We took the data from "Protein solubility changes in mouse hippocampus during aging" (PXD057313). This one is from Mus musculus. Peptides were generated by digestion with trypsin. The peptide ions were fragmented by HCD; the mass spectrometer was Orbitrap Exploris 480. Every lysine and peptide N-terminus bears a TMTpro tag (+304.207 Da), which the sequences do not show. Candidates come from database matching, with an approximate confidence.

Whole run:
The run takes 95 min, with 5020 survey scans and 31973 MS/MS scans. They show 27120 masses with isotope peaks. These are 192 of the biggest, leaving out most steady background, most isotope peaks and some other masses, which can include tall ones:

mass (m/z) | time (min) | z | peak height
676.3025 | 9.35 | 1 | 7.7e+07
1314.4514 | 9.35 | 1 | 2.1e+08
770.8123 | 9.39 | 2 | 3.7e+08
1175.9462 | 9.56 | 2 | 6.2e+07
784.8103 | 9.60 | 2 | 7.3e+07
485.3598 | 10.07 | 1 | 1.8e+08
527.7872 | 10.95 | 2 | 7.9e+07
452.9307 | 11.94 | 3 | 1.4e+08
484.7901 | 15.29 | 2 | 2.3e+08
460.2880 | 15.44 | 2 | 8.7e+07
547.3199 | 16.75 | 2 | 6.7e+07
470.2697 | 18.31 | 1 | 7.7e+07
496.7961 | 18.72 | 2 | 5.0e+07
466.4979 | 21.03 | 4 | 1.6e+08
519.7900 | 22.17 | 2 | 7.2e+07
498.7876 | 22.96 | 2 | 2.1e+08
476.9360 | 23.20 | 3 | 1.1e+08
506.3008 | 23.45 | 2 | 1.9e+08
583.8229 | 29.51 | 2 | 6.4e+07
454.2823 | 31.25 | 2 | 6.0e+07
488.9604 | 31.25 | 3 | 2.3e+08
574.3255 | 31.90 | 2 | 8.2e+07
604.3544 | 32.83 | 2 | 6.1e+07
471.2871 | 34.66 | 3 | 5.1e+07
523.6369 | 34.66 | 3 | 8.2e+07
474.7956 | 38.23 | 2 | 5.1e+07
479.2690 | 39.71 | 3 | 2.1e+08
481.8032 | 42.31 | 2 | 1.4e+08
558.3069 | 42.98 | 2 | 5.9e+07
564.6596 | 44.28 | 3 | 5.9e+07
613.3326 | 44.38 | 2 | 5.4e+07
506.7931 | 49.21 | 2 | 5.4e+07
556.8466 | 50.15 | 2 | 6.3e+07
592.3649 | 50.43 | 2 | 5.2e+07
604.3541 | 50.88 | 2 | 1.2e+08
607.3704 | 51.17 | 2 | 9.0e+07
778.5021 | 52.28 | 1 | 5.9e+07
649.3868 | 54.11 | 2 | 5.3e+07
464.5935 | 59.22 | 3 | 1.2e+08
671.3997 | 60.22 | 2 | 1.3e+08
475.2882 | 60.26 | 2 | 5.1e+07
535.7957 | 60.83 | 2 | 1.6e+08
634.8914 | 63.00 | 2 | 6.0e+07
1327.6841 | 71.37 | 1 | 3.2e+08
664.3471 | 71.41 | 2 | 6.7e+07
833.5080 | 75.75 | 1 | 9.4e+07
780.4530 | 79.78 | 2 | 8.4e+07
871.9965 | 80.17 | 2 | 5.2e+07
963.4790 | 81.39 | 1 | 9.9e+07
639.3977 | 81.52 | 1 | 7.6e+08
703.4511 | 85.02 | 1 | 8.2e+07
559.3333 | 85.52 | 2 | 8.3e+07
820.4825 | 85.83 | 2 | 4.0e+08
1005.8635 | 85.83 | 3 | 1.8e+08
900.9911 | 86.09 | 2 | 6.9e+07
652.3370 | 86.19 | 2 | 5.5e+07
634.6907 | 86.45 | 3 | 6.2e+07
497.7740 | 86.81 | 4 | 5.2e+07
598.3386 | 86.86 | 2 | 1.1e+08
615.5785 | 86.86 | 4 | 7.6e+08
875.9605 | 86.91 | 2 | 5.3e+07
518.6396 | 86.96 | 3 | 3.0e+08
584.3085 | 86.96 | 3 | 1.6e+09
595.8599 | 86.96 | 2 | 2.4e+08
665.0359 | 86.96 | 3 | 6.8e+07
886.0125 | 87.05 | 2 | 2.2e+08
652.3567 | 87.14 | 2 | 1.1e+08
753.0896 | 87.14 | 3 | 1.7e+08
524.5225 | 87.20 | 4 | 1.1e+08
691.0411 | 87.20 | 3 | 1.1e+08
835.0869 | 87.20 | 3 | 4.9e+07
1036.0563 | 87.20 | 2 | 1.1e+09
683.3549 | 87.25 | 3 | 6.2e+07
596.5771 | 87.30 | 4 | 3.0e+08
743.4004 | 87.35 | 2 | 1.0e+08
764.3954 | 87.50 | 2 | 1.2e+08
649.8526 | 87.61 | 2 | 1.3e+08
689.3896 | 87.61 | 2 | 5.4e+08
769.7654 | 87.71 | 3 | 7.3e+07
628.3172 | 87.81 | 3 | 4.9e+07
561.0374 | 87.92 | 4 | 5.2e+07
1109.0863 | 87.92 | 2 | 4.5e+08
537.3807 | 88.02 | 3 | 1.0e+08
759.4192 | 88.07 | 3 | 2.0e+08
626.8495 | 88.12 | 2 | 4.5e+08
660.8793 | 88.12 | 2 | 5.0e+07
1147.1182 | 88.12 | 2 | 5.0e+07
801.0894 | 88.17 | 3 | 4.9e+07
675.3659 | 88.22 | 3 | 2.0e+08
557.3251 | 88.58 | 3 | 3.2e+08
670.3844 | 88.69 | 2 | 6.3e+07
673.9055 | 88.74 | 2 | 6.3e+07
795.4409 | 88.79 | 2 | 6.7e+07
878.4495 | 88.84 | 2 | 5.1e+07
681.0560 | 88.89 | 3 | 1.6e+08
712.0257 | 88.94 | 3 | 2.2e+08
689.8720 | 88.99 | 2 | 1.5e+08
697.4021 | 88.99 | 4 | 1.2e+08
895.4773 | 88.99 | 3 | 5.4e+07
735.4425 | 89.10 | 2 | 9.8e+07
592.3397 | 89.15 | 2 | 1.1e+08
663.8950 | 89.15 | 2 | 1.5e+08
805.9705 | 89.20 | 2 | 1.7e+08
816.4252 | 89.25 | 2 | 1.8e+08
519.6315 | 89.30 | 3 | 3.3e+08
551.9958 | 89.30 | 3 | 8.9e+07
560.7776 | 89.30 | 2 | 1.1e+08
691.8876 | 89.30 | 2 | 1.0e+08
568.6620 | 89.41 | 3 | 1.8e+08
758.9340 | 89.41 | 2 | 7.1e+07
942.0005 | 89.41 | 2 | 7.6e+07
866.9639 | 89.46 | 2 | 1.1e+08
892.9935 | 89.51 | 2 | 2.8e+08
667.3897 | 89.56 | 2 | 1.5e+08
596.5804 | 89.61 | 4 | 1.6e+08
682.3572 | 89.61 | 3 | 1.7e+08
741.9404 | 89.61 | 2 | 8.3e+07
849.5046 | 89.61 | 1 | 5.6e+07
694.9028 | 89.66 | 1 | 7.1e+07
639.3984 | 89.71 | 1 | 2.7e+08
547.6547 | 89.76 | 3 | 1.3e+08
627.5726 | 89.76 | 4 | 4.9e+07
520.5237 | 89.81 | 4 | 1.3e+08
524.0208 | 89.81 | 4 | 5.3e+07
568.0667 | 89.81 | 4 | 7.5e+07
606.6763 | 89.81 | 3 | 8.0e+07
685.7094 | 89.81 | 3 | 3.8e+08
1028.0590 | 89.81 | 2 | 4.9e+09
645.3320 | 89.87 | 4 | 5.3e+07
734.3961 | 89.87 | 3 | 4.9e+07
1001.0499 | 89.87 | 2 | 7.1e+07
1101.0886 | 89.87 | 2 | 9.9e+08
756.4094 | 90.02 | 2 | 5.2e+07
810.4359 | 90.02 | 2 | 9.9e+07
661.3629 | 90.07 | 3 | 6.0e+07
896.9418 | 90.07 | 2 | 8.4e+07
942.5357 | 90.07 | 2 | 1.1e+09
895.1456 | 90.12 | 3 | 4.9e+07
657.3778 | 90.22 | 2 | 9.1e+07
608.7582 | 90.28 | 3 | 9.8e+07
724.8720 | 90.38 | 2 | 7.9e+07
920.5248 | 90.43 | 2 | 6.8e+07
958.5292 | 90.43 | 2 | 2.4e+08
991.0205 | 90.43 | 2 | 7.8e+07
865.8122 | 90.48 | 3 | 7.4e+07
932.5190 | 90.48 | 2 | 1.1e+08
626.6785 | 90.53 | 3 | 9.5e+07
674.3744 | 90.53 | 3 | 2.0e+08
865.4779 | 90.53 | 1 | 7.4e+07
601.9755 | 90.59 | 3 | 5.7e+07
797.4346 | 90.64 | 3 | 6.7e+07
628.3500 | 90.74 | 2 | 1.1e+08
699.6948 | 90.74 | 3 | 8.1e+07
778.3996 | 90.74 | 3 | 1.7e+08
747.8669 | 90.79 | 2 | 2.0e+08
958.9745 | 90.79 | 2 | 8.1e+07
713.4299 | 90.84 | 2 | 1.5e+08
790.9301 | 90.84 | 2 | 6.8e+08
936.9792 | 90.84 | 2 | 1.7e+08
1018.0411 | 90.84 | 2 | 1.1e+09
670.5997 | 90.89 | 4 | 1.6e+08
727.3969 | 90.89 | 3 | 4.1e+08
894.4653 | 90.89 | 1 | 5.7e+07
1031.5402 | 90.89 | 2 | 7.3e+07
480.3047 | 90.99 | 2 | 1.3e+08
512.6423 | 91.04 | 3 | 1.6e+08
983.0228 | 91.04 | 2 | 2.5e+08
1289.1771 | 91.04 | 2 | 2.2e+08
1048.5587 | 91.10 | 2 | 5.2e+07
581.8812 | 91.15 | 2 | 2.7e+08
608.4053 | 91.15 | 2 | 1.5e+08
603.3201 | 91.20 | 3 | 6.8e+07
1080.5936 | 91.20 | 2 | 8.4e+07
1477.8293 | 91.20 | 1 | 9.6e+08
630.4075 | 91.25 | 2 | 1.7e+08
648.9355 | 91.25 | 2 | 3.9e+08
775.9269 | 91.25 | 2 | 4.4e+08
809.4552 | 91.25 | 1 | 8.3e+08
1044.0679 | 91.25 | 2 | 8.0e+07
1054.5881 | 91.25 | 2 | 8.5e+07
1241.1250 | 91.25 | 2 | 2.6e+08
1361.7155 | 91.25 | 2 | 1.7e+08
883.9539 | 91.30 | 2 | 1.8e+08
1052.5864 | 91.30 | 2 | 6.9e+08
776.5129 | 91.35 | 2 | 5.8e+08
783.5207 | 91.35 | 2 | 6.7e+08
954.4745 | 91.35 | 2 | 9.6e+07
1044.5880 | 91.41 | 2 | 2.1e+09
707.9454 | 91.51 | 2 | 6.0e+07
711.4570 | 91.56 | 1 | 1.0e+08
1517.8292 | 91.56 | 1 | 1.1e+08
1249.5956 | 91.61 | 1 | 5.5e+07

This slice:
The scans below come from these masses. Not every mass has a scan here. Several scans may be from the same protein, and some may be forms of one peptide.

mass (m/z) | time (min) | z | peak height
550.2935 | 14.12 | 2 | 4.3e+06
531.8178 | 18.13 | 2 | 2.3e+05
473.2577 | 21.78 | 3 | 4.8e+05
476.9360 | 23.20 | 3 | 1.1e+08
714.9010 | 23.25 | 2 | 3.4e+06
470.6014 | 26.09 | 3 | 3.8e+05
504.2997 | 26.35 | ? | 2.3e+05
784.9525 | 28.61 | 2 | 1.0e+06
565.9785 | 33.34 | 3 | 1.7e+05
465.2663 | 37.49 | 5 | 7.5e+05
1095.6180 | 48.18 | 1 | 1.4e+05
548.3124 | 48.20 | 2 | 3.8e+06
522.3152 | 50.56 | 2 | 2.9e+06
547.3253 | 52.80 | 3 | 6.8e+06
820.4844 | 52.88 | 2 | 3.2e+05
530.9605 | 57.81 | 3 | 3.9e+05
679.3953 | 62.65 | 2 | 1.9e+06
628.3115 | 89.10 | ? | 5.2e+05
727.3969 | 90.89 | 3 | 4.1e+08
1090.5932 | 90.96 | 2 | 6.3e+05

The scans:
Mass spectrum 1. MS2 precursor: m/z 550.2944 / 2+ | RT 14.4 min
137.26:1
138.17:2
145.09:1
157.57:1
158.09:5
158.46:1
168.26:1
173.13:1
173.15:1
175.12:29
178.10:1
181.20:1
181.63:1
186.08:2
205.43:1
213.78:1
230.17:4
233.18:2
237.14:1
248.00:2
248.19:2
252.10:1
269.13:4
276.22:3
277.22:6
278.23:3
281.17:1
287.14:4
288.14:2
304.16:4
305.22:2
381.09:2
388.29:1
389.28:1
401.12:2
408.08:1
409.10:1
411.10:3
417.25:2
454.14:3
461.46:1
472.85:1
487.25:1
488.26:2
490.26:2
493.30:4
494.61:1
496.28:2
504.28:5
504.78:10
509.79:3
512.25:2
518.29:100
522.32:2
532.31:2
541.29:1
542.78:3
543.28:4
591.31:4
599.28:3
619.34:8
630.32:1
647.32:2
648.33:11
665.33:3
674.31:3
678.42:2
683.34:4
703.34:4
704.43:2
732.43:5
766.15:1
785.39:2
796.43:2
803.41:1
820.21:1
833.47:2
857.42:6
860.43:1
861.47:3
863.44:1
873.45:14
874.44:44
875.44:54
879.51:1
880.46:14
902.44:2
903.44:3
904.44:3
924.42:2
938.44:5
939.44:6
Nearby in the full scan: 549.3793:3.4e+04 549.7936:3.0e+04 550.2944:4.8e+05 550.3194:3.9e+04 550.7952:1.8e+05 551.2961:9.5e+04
Top hit: M[+15.9949]GSSIER (probable, 90%); alternatively M[+15.9949]GSSLER (outside chance, 5%)
I/L variants: identical fragment masses.
Protein: Heterogeneous nuclear ribonucleoprotein M (Hnrnpm, Q9D0E1)
Peak annotations, assuming the first: y1 175.12 | y2 304.16 | y3 417.25 | y4 504.28 | y5 591.31 | y6 648.33 | b4 683.34 | b5 796.43 | y1-NH3 158.09 | y2-NH3 287.14 | y4-NH3 487.25 | y6-H2O 630.32 | b3-CH4SO 532.31 | b4-CH4SO 619.34 | b4-H2O 665.33 | b5-CH4SO 732.43 | b6-CH4SO 861.47 | precursor-CH4SO^2+ 518.29 | precursor-H2O^2+ 541.29 | tag ion 305.22

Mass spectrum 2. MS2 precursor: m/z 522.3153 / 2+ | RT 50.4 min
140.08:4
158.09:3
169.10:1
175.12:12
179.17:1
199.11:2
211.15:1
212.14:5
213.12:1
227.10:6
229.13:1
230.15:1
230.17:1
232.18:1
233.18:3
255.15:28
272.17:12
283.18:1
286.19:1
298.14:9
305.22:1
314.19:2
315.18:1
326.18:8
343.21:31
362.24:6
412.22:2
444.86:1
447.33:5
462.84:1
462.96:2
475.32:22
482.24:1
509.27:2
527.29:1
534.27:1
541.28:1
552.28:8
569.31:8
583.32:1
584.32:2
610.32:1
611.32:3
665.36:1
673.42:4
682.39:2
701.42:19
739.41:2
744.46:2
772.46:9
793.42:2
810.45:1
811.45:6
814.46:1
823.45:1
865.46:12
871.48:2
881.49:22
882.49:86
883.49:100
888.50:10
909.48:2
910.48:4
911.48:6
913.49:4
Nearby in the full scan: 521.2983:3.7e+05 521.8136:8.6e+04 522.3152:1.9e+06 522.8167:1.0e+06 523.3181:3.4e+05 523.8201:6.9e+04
Top hit: GLPEAPR (probable, 95%)
Protein: Embryonic growth/differentiation factor 1 (Gdf1, P20863) (or a close relative)
Peak annotations: y1 175.12 | y2 272.17 | y3 343.21 | y5 569.31 | y6 682.39 | b1 362.24 | b2 475.32 | b4 701.42 | b5 772.46 | y1-NH3 158.09 | y2-NH3 255.15 | y3-NH3 326.18 | y5-NH3 552.28 | y6-NH3 665.36 | a2 447.33 | a4 673.42 | a5 744.46 | internal PEA 298.14 | tag ion 305.22

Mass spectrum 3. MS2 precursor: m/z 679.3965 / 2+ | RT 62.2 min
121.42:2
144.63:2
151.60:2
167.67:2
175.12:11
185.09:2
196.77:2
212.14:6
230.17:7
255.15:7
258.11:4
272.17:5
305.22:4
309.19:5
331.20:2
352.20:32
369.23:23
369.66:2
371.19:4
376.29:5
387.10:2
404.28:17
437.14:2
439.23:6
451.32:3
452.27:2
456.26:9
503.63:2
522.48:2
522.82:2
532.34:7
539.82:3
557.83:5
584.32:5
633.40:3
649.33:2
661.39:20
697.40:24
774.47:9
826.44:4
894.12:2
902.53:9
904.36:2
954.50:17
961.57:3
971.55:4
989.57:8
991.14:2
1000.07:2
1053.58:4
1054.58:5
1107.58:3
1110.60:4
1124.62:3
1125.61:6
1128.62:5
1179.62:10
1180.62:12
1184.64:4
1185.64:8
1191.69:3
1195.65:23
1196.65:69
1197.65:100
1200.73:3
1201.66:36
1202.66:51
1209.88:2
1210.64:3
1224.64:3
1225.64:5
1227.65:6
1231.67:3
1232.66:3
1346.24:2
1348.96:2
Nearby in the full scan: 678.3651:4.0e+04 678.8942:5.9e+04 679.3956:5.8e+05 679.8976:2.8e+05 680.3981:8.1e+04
Top hit: VQELQSPPR (secure, 99%)
Protein: Protein unc-13 homolog A (Unc13a, Q4KUS2) (or a close relative)
Peak annotations: y1 175.12 | y2 272.17 | y3 369.23 | y4 456.26 | y5 584.32 | y6 697.40 | y7 826.44 | y8 954.50 | b1 404.28 | b2 532.34 | b3 661.39 | b4 774.47 | b5 902.53 | b6 989.57 | y2-NH3 255.15 | y3-NH3 352.20 | y4-NH3 439.23 | b6-H2O 971.55 | a1 376.29 | a3 633.40 | a6 961.57 | internal QEL 371.19 | tag ion 305.22

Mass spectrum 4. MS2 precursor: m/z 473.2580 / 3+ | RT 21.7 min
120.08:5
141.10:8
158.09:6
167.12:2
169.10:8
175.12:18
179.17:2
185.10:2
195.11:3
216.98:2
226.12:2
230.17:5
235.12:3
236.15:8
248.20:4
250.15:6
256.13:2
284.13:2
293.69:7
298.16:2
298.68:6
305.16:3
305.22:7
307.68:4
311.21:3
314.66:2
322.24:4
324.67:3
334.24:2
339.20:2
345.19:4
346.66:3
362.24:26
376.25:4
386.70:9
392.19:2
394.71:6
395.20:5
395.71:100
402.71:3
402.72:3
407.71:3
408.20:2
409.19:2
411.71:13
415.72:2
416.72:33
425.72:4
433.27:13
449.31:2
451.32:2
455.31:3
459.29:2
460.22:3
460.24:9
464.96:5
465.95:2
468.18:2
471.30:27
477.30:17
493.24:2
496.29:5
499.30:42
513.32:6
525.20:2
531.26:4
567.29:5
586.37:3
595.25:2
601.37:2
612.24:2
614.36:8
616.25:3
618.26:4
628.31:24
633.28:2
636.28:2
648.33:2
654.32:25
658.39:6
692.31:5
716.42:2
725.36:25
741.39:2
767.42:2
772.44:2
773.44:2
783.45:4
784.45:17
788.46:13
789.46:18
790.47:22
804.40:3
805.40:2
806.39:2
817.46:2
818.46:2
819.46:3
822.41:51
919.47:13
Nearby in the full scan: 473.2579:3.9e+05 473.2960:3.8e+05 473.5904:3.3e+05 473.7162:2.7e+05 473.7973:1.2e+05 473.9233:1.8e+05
Top hit: GHPPASGTSFR (secure, 99%)
Protein: Isoform A of Huntingtin-associated protein 1 (Hap1, O35668-2)
Peak annotations: y1 175.12 | y5 567.29 | y6 654.32 | y7 725.36 | y8 822.41 | y8^2+ 411.71 | y9 919.47 | y9^2+ 460.24 | b1 362.24 | b2 499.30 | b2^2+ 250.15 | b3^2+ 298.68 | y1-NH3 158.09 | y2-NH3 305.16 | y3-NH3 392.19 | y4-NH3 493.24 | y8-H2O 804.40 | y8-H2O^2+ 402.71 | a1 334.24 | a2 471.30 | internal PAS 256.13 | immonium F 120.08 | tag ion 305.22

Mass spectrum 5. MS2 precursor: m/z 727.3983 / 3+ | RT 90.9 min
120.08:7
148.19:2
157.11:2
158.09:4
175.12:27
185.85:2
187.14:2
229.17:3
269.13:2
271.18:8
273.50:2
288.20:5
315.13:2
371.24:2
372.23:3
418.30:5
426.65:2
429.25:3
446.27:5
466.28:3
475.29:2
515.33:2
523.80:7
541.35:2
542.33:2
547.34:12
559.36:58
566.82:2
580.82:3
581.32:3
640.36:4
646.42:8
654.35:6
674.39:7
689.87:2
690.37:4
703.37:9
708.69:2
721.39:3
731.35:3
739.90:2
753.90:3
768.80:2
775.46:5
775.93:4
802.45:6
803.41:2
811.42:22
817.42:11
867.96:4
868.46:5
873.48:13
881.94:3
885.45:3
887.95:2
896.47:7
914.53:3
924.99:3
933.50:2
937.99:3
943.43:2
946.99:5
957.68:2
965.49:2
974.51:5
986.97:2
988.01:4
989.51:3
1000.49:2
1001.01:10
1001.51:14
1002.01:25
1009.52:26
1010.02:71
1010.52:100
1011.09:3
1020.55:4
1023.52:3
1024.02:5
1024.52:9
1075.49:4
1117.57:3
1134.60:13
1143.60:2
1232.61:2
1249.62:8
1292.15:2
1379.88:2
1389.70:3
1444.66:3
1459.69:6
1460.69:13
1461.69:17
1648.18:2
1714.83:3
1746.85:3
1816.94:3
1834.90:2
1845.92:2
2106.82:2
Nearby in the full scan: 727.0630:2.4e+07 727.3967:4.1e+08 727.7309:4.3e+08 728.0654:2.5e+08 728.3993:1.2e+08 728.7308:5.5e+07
Top hit: LEVERDNFAQDLGTLR (secure, 99%)
Protein: Glial fibrillary acidic protein (Gfap, P03995)
Peak annotations: y1 175.12 | y2 288.20 | y4 446.27 | y5 559.36 | y6 674.39 | y7 802.45 | y8 873.48 | y9 1020.55 | y10 1134.60 | y11 1249.62 | y12^2+ 703.37 | y14^2+ 817.42 | y15^2+ 881.94 | b1 418.30 | b2 547.34 | b3 646.42 | b4 775.46 | b5^2+ 466.28 | b6^2+ 523.80 | b7^2+ 580.82 | b8^2+ 654.35 | b9^2+ 689.87 | b10^2+ 753.90 | b11^2+ 811.42 | b12^2+ 867.96 | b13^2+ 896.47 | b14^2+ 946.99 | y1-H2O 157.11 | y1-NH3 158.09 | y2-NH3 271.18 | y3-H2O 371.24 | y3-NH3 372.23 | y4-NH3 429.25 | y5-H2O 541.35 | y5-NH3 542.33 | y10-NH3 1117.57 | b5-NH3 914.53 | b7-NH3 1143.60 | b13-NH3^2+ 887.95 | b14-H2O^2+ 937.99 | precursor-H2O^3+ 721.39 | internal AQD 315.13 | immonium F 120.08 | b7^2+ isotope 581.32 | b12^2+ isotope 868.46

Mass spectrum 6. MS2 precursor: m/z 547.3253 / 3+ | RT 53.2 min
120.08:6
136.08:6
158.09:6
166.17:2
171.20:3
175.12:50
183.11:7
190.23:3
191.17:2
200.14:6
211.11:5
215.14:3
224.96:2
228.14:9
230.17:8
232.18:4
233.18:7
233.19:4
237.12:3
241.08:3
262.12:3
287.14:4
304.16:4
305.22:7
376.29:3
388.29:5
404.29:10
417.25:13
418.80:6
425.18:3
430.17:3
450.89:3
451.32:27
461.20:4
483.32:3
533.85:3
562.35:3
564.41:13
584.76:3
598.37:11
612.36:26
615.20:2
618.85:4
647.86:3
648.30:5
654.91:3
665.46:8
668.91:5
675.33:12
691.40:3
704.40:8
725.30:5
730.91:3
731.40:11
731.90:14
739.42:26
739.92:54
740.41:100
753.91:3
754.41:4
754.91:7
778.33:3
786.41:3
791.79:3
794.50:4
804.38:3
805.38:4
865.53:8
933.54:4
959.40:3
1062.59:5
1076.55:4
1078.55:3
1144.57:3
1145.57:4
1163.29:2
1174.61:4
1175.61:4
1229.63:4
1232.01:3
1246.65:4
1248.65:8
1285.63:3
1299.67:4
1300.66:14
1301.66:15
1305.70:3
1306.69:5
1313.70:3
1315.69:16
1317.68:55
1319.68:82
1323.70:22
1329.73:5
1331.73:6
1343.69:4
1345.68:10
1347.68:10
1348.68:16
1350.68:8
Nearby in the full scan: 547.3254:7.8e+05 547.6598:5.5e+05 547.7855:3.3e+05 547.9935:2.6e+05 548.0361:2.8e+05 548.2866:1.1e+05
Top hit: VKEEEIER (secure, 99%)
Protein: Homer protein homolog 1 (Homer1, Q9Z2Y3)
Peak annotations: y1 175.12 | y2 304.16 | y3 417.25 | y5 675.33 | y6 804.38 | y7^2+ 618.85 | b1 404.29 | b2^2+ 418.80 | b3^2+ 483.32 | b5^2+ 612.36 | b6^2+ 668.91 | y1-NH3 158.09 | y2-NH3 287.14 | a1 376.29 | tag ion 305.22

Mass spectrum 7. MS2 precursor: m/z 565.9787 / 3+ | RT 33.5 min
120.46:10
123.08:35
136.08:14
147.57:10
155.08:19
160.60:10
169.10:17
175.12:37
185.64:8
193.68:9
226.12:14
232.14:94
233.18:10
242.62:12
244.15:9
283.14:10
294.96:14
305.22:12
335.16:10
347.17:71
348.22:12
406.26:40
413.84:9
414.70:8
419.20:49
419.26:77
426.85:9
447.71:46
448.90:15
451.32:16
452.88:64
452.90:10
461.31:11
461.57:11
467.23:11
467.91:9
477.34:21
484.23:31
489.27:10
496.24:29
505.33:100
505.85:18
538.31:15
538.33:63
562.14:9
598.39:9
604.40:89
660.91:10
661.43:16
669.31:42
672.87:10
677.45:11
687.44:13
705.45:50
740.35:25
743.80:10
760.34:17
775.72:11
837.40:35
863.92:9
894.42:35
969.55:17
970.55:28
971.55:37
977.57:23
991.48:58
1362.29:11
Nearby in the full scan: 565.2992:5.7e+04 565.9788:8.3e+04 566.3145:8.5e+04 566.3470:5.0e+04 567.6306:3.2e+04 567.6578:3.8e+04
Top hit: TVVTPGPAGQHDGR (secure, 99%)
Protein: Gap junction gamma-2 protein (Gjc2, Q8BQU6)
Peak annotations: y1 175.12 | y2 232.14 | y3 347.17 | y4 484.23 | y4^2+ 242.62 | y6 669.31 | y6^2+ 335.16 | y7 740.35 | y8 837.40 | y8^2+ 419.20 | y9 894.42 | y9^2+ 447.71 | y10 991.48 | y10^2+ 496.24 | b1 406.26 | b2 505.33 | b3 604.40 | b4 705.45 | b4-H2O 687.44 | a2 477.34 | a4 677.45 | internal PG 155.08 | internal PA 169.10 | internal GPA 226.12 | internal GPAG 283.14 | tag ion 305.22

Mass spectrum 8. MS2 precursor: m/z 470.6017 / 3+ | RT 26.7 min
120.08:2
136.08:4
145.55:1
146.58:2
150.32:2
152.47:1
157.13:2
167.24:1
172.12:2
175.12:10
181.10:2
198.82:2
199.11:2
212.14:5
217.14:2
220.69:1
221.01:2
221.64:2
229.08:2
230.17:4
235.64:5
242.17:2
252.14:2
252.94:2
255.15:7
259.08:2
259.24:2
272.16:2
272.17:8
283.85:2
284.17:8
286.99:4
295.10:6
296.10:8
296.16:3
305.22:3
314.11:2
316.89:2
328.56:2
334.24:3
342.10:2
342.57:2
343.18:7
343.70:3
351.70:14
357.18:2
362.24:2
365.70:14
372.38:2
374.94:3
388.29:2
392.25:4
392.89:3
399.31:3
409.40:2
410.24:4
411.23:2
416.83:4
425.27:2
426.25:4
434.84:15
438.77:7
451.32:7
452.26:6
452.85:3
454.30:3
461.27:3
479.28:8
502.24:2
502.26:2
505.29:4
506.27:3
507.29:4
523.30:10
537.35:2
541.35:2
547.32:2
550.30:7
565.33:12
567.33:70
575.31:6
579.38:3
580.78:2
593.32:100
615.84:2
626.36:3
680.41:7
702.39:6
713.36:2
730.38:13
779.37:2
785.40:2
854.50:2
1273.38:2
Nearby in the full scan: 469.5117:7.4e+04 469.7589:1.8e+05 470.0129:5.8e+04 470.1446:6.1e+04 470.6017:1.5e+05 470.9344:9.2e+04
Top hit: SSNHLPPTPR (secure, 99%)
Protein: Caskin-1 (Caskin1, Q6P9K8)
Peak annotations: y1 175.12 | y2 272.17 | y4^2+ 235.64 | y5 567.33 | y5^2+ 284.17 | y6 680.41 | b1 392.25 | b2 479.28 | b3 593.32 | b4 730.38 | b4^2+ 365.70 | y2-NH3 255.15 | y4-H2O 452.26 | y5-NH3 550.30 | b2-H2O 461.27 | b3-H2O 575.31 | b4-NH3 713.36 | b4-NH3^2+ 357.18 | a3 565.33 | a4 702.39 | internal PT-H2O 181.10 | internal PT 199.11 | internal PPT 296.16 | tag ion 305.22

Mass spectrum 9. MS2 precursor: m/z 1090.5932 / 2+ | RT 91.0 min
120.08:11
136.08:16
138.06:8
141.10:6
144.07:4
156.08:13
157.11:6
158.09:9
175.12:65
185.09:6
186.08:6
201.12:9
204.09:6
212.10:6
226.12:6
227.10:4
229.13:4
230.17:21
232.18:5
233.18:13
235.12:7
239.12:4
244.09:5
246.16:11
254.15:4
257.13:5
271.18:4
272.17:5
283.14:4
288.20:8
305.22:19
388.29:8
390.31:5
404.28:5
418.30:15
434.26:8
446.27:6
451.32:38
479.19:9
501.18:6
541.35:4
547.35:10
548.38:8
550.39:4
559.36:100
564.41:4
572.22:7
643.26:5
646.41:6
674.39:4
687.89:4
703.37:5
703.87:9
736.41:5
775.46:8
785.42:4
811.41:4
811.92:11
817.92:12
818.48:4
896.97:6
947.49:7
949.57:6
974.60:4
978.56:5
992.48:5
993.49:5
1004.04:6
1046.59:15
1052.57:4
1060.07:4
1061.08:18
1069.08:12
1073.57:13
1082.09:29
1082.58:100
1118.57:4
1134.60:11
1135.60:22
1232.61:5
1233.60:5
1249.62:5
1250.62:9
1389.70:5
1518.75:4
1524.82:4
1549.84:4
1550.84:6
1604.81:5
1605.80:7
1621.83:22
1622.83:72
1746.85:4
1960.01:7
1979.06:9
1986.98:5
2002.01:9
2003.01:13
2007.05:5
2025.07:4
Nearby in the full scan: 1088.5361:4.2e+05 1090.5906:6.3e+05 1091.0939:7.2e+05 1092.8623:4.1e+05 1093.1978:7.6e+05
The same neutral mass as scan 5, in a different charge state and at about the same time. Recurring here: scan 5's y1, y2, y4, y5, y6, y10, y11 and y12^2+.
Top hit: LEVERDNFAQDLGTLR (secure, 99%)
Protein: Glial fibrillary acidic protein (Gfap, P03995)
Peak annotations: y1 175.12 | y2 288.20 | y4 446.27 | y5 559.36 | y6 674.39 | y10 1134.60 | y11 1249.62 | y12^2+ 703.37 | b1 418.30 | b2 547.35 | b3 646.41 | b4 775.46 | b6 1046.59 | b11 1621.83 | b11^2+ 811.41 | y1-H2O 157.11 | y1-NH3 158.09 | y2-NH3 271.18 | y5-H2O 541.35 | y7-NH3 785.42 | b11-NH3 1604.81 | a1 390.31 | precursor-NH3^2+ 1082.09 | immonium F 120.08 | tag ion 305.22 | b11-NH3 isotope 1605.80

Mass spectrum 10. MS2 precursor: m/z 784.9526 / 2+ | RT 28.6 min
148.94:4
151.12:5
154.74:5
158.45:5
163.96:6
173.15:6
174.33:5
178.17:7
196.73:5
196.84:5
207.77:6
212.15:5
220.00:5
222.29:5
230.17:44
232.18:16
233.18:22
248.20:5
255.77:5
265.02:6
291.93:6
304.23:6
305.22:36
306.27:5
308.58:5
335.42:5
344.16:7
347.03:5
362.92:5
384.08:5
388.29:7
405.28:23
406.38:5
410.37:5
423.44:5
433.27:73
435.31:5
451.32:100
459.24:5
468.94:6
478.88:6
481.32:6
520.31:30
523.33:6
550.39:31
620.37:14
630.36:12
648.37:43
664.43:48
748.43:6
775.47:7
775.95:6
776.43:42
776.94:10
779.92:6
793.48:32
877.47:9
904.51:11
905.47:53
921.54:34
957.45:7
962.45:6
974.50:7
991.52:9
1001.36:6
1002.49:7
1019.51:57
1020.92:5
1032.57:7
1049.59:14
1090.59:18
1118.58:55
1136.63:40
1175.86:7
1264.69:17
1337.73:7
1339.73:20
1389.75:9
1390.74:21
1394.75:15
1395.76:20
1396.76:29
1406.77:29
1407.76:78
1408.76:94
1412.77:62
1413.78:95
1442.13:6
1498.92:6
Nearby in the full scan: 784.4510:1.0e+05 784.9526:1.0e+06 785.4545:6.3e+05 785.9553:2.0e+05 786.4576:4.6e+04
Top hit: QSQQENVK (secure, 99%)
Protein: Caskin-1 (Caskin1, Q6P9K8)
Peak annotations: y1 451.32 | y2 550.39 | y3 664.43 | y4 793.48 | y5 921.54 | y6 1049.59 | y7 1136.63 | b1 433.27 | b2 520.31 | b3 648.37 | b4 776.43 | b5 905.47 | b6 1019.51 | b7 1118.58 | y4-H2O 775.47 | y5-NH3 904.51 | y6-NH3 1032.57 | b3-H2O 630.36 | b6-NH3 1002.49 | a1 405.28 | a3 620.37 | a4 748.43 | a5 877.47 | a6 991.52 | a7 1090.59 | precursor-H2O^2+ 775.95 | internal SQQ 344.16 | tag ion 305.22

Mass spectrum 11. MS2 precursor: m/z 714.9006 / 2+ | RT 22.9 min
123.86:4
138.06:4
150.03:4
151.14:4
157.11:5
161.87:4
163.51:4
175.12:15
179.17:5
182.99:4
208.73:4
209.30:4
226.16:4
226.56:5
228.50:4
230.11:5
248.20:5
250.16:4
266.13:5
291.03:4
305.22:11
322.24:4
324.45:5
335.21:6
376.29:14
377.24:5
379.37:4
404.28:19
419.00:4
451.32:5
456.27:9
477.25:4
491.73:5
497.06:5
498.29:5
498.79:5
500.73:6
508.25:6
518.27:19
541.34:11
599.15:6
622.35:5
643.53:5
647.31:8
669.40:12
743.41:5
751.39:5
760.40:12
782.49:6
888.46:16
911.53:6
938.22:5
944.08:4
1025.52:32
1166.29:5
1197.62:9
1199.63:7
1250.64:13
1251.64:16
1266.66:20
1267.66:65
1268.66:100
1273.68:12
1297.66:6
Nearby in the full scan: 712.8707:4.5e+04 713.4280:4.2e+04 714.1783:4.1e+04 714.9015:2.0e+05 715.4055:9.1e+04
Top hit: VHQLETQNR (secure, 99%)
Protein: Alpha-internexin (Ina, P46660)
Peak annotations: y1 175.12 | y4 518.27 | y5 647.31 | y6 760.40 | y7 888.46 | y8 1025.52 | b1 404.28 | b2 541.34 | b3 669.40 | b4 782.49 | b5 911.53 | b5^2+ 456.27 | y1-H2O 157.11 | a1 376.29 | internal HQLE 508.25 | tag ion 305.22

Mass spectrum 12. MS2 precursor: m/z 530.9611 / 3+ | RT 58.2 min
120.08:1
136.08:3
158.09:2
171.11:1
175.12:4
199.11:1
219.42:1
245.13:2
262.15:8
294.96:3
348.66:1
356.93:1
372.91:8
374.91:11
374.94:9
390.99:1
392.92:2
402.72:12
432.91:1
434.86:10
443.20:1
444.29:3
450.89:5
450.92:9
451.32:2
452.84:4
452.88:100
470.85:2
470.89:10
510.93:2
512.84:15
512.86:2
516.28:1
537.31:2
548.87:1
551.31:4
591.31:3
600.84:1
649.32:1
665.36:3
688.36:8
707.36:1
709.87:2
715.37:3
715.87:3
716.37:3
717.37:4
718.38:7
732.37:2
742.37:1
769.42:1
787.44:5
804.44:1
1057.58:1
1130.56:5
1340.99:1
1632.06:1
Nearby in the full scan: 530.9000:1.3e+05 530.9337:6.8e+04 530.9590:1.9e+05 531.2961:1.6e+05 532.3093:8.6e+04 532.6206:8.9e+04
Top hit: RPMDVPTVESR (secure, 99%)
Protein: Capping protein-inhibiting regulator of actin dynamics (Cracd, Q5PR69)
Peak annotations: y1 175.12 | y2 262.15 | y5 591.31 | y6 688.36 | y7 787.44 | y10 1130.56 | b4 804.44 | b4^2+ 402.72 | b7^2+ 551.31 | b8^2+ 600.84 | b9^2+ 665.36 | y1-NH3 158.09 | y2-NH3 245.13 | y7-H2O 769.42

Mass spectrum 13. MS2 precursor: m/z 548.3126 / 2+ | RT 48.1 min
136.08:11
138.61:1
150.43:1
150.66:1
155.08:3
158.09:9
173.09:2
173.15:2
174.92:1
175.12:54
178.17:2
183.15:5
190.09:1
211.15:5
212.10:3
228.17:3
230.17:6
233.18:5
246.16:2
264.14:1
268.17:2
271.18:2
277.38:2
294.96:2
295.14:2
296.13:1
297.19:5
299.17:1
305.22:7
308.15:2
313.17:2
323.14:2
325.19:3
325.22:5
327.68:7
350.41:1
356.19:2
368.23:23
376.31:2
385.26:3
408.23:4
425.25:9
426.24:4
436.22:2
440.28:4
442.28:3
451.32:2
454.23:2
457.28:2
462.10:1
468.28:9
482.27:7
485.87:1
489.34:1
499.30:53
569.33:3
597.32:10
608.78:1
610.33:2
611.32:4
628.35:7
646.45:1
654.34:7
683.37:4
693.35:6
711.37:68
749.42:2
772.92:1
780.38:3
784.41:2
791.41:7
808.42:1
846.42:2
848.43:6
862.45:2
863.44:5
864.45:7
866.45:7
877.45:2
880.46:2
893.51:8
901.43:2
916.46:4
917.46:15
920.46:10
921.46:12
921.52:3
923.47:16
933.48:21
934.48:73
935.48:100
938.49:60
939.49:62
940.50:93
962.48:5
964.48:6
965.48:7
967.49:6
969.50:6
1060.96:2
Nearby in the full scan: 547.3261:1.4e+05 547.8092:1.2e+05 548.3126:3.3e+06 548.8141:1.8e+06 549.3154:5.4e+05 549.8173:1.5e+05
Top hit: YEGGPLR (secure, 99%)
Protein: Caskin-1 (Caskin1, Q6P9K8)
Peak annotations: y1 175.12 | y3 385.26 | y4 442.28 | y5 499.30 | y6 628.35 | b1 468.28 | b2 597.32 | b3 654.34 | b4 711.37 | b5 808.42 | y1-NH3 158.09 | y2-NH3 271.18 | y3-NH3 368.23 | y4-NH3 425.25 | y5-NH3 482.27 | y6-H2O 610.33 | y6-NH3 611.32 | b4-H2O 693.35 | a1 440.28 | a2 569.33 | a4 683.37 | internal GGP 212.10 | internal GPL 268.17 | internal GGPL 325.19 | immonium Y 136.08 | tag ion 305.22

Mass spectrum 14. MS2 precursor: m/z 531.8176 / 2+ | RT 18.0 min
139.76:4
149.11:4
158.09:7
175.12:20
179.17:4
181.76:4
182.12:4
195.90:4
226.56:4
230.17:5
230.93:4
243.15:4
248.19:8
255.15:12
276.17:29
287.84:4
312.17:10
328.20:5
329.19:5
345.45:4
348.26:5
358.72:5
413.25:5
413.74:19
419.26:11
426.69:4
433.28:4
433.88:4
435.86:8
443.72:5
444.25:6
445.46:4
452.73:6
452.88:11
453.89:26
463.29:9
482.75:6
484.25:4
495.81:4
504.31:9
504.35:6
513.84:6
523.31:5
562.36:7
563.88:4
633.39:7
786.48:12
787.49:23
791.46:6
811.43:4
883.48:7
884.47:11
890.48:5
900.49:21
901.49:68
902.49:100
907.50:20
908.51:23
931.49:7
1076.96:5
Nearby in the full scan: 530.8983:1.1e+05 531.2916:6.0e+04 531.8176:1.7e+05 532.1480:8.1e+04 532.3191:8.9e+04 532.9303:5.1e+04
Top hit: SAVATGPR (favoured, 80%)
Protein: Centromere protein V (Cenpv, Q9CXS4), if the peptide is right
Peak annotations: y1 175.12 | y3 329.19 | b2 463.29 | b3 562.36 | b4 633.39 | b6 791.46 | y1-NH3 158.09 | y2-NH3 255.15 | y3-NH3 312.17 | y5-NH3 484.25

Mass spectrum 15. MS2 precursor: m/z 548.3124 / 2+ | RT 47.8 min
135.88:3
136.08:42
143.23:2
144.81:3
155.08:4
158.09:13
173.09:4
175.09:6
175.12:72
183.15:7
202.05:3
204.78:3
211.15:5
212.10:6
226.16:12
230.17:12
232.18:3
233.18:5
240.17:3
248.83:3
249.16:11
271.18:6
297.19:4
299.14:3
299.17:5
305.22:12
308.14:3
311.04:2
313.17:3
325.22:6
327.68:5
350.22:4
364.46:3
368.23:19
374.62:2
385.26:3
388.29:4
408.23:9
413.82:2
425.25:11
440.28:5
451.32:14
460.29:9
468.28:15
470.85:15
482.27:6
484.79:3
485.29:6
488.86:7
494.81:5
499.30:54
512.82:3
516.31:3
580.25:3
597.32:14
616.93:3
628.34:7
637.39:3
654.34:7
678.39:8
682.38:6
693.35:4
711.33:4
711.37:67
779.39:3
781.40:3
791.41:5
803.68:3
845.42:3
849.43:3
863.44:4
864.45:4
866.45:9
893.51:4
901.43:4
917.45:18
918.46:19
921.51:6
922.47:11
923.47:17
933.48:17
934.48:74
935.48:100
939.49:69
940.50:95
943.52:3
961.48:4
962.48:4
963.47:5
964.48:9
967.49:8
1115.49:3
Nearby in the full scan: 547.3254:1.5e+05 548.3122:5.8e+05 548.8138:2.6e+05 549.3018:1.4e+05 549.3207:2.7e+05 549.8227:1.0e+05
Same precursor as scan 13 and at about the same time. The peaks in common include scan 13's b1, b2, b3, b4, y1, y3, y5 and y6.
Top hit: YEGGPLR (probable, 95%)
Protein: Caskin-1 (Caskin1, Q6P9K8)
Peak annotations: y1 175.12 | y3 385.26 | y5 499.30 | y6 628.34 | b1 468.28 | b2 597.32 | b3 654.34 | b4 711.37 | b6 921.51 | y1-NH3 158.09 | y2-NH3 271.18 | y3-NH3 368.23 | y4-NH3 425.25 | y5-NH3 482.27 | b4-H2O 693.35 | a1 440.28 | a6 893.51 | internal GGP 212.10 | immonium Y 136.08 | tag ion 305.22

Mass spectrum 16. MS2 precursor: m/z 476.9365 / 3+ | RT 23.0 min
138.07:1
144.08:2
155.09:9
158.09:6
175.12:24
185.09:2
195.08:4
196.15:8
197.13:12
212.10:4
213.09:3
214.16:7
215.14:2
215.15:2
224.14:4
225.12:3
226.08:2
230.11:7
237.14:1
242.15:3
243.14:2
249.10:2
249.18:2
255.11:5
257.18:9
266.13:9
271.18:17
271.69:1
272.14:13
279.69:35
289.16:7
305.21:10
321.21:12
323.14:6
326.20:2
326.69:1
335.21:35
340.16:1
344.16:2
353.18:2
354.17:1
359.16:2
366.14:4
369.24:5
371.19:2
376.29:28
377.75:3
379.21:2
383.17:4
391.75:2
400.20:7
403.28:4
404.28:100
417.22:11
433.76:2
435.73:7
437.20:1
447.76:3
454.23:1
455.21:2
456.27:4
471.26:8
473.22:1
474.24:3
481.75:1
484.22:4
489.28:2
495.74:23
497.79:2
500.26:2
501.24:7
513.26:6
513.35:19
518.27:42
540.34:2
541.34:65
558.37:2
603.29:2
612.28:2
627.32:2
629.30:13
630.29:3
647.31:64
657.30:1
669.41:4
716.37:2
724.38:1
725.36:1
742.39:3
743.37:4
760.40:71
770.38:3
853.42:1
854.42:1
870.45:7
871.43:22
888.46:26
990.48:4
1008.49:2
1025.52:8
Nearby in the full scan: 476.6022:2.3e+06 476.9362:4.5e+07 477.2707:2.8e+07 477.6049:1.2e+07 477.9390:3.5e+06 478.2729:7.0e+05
The same neutral mass as scan 11, in a different charge state and at about the same time. Recurring here: scan 11's b3, b5^2+, y1, y4, y5, y6, y7 and y8.
Top hit: VHQLETQNR (secure, 99%)
Protein: Alpha-internexin (Ina, P46660)
Peak annotations: y1 175.12 | y2 289.16 | y3 417.22 | y4 518.27 | y5 647.31 | y6 760.40 | y7 888.46 | y8 1025.52 | y8^2+ 513.26 | b1 404.28 | b2 541.34 | b2^2+ 271.18 | b3 669.41 | b3^2+ 335.21 | b4^2+ 391.75 | b5^2+ 456.27 | y1-NH3 158.09 | y2-NH3 272.14 | y3-NH3 400.20 | y4-H2O 500.26 | y4-NH3 501.24 | y5-H2O 629.30 | y5-NH3 630.29 | y6-H2O 742.39 | y6-NH3 743.37 | y7-H2O 870.45 | y7-NH3 871.43 | y7-H2O^2+ 435.73 | y8-NH3 1008.49 | b3-H2O^2+ 326.20 | b3-NH3^2+ 326.69 | b5-NH3^2+ 447.76 | b6-H2O^2+ 497.79 | a1 376.29 | a2 513.35 | precursor-NH3^3+ 471.26 | internal TQ-H2O 212.10 | internal QL-CO 214.16 | internal LE-CO 215.14 | internal LE-H2O 225.12 | internal TQ 230.11 | internal QL 242.15 | internal LE 243.14 | internal HQ 266.13 | internal TQN 344.16 | internal QLE-H2O 353.18 | internal ETQ 359.16 | internal QLE 371.19 | internal HQL 379.21 | tag ion 305.21

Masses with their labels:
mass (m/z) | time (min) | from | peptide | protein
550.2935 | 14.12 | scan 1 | M[+15.9949]GSSIER | Hnrnpm
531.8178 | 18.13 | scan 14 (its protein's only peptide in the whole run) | SAVATGPR (uncertain) | Cenpv, if the peptide is right (rests on one peptide)
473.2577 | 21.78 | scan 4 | GHPPASGTSFR | Hap1
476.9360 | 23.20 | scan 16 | VHQLETQNR | Ina
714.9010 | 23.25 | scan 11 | VHQLETQNR | Ina
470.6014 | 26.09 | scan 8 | SSNHLPPTPR | Caskin1
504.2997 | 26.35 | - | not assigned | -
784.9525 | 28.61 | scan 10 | QSQQENVK | Caskin1
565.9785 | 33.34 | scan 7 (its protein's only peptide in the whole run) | TVVTPGPAGQHDGR | Gjc2 (rests on one peptide)
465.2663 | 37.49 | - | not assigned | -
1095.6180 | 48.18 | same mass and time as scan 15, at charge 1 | YEGGPLR | Caskin1
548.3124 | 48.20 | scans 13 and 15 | YEGGPLR | Caskin1
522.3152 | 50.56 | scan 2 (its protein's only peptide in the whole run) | GLPEAPR | Gdf1 (or a close relative) (rests on one peptide)
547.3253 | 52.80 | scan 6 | VKEEEIER | Homer1
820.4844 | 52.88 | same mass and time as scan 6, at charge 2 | VKEEEIER | Homer1
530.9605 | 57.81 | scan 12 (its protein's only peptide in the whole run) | RPMDVPTVESR | Cracd (rests on one peptide)
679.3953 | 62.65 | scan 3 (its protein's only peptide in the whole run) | VQELQSPPR | Unc13a (or a close relative) (rests on one peptide)
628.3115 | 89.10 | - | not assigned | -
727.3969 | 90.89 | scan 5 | LEVERDNFAQDLGTLR | Gfap
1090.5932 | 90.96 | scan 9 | LEVERDNFAQDLGTLR | Gfap

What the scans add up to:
- Scans 8, 10, 13 and 15: 3 peptides of Caskin-1 (Caskin1, Q6P9K8). These scans cover residues 617-623, 683-692 and 1134-1141 of its 1431 residues.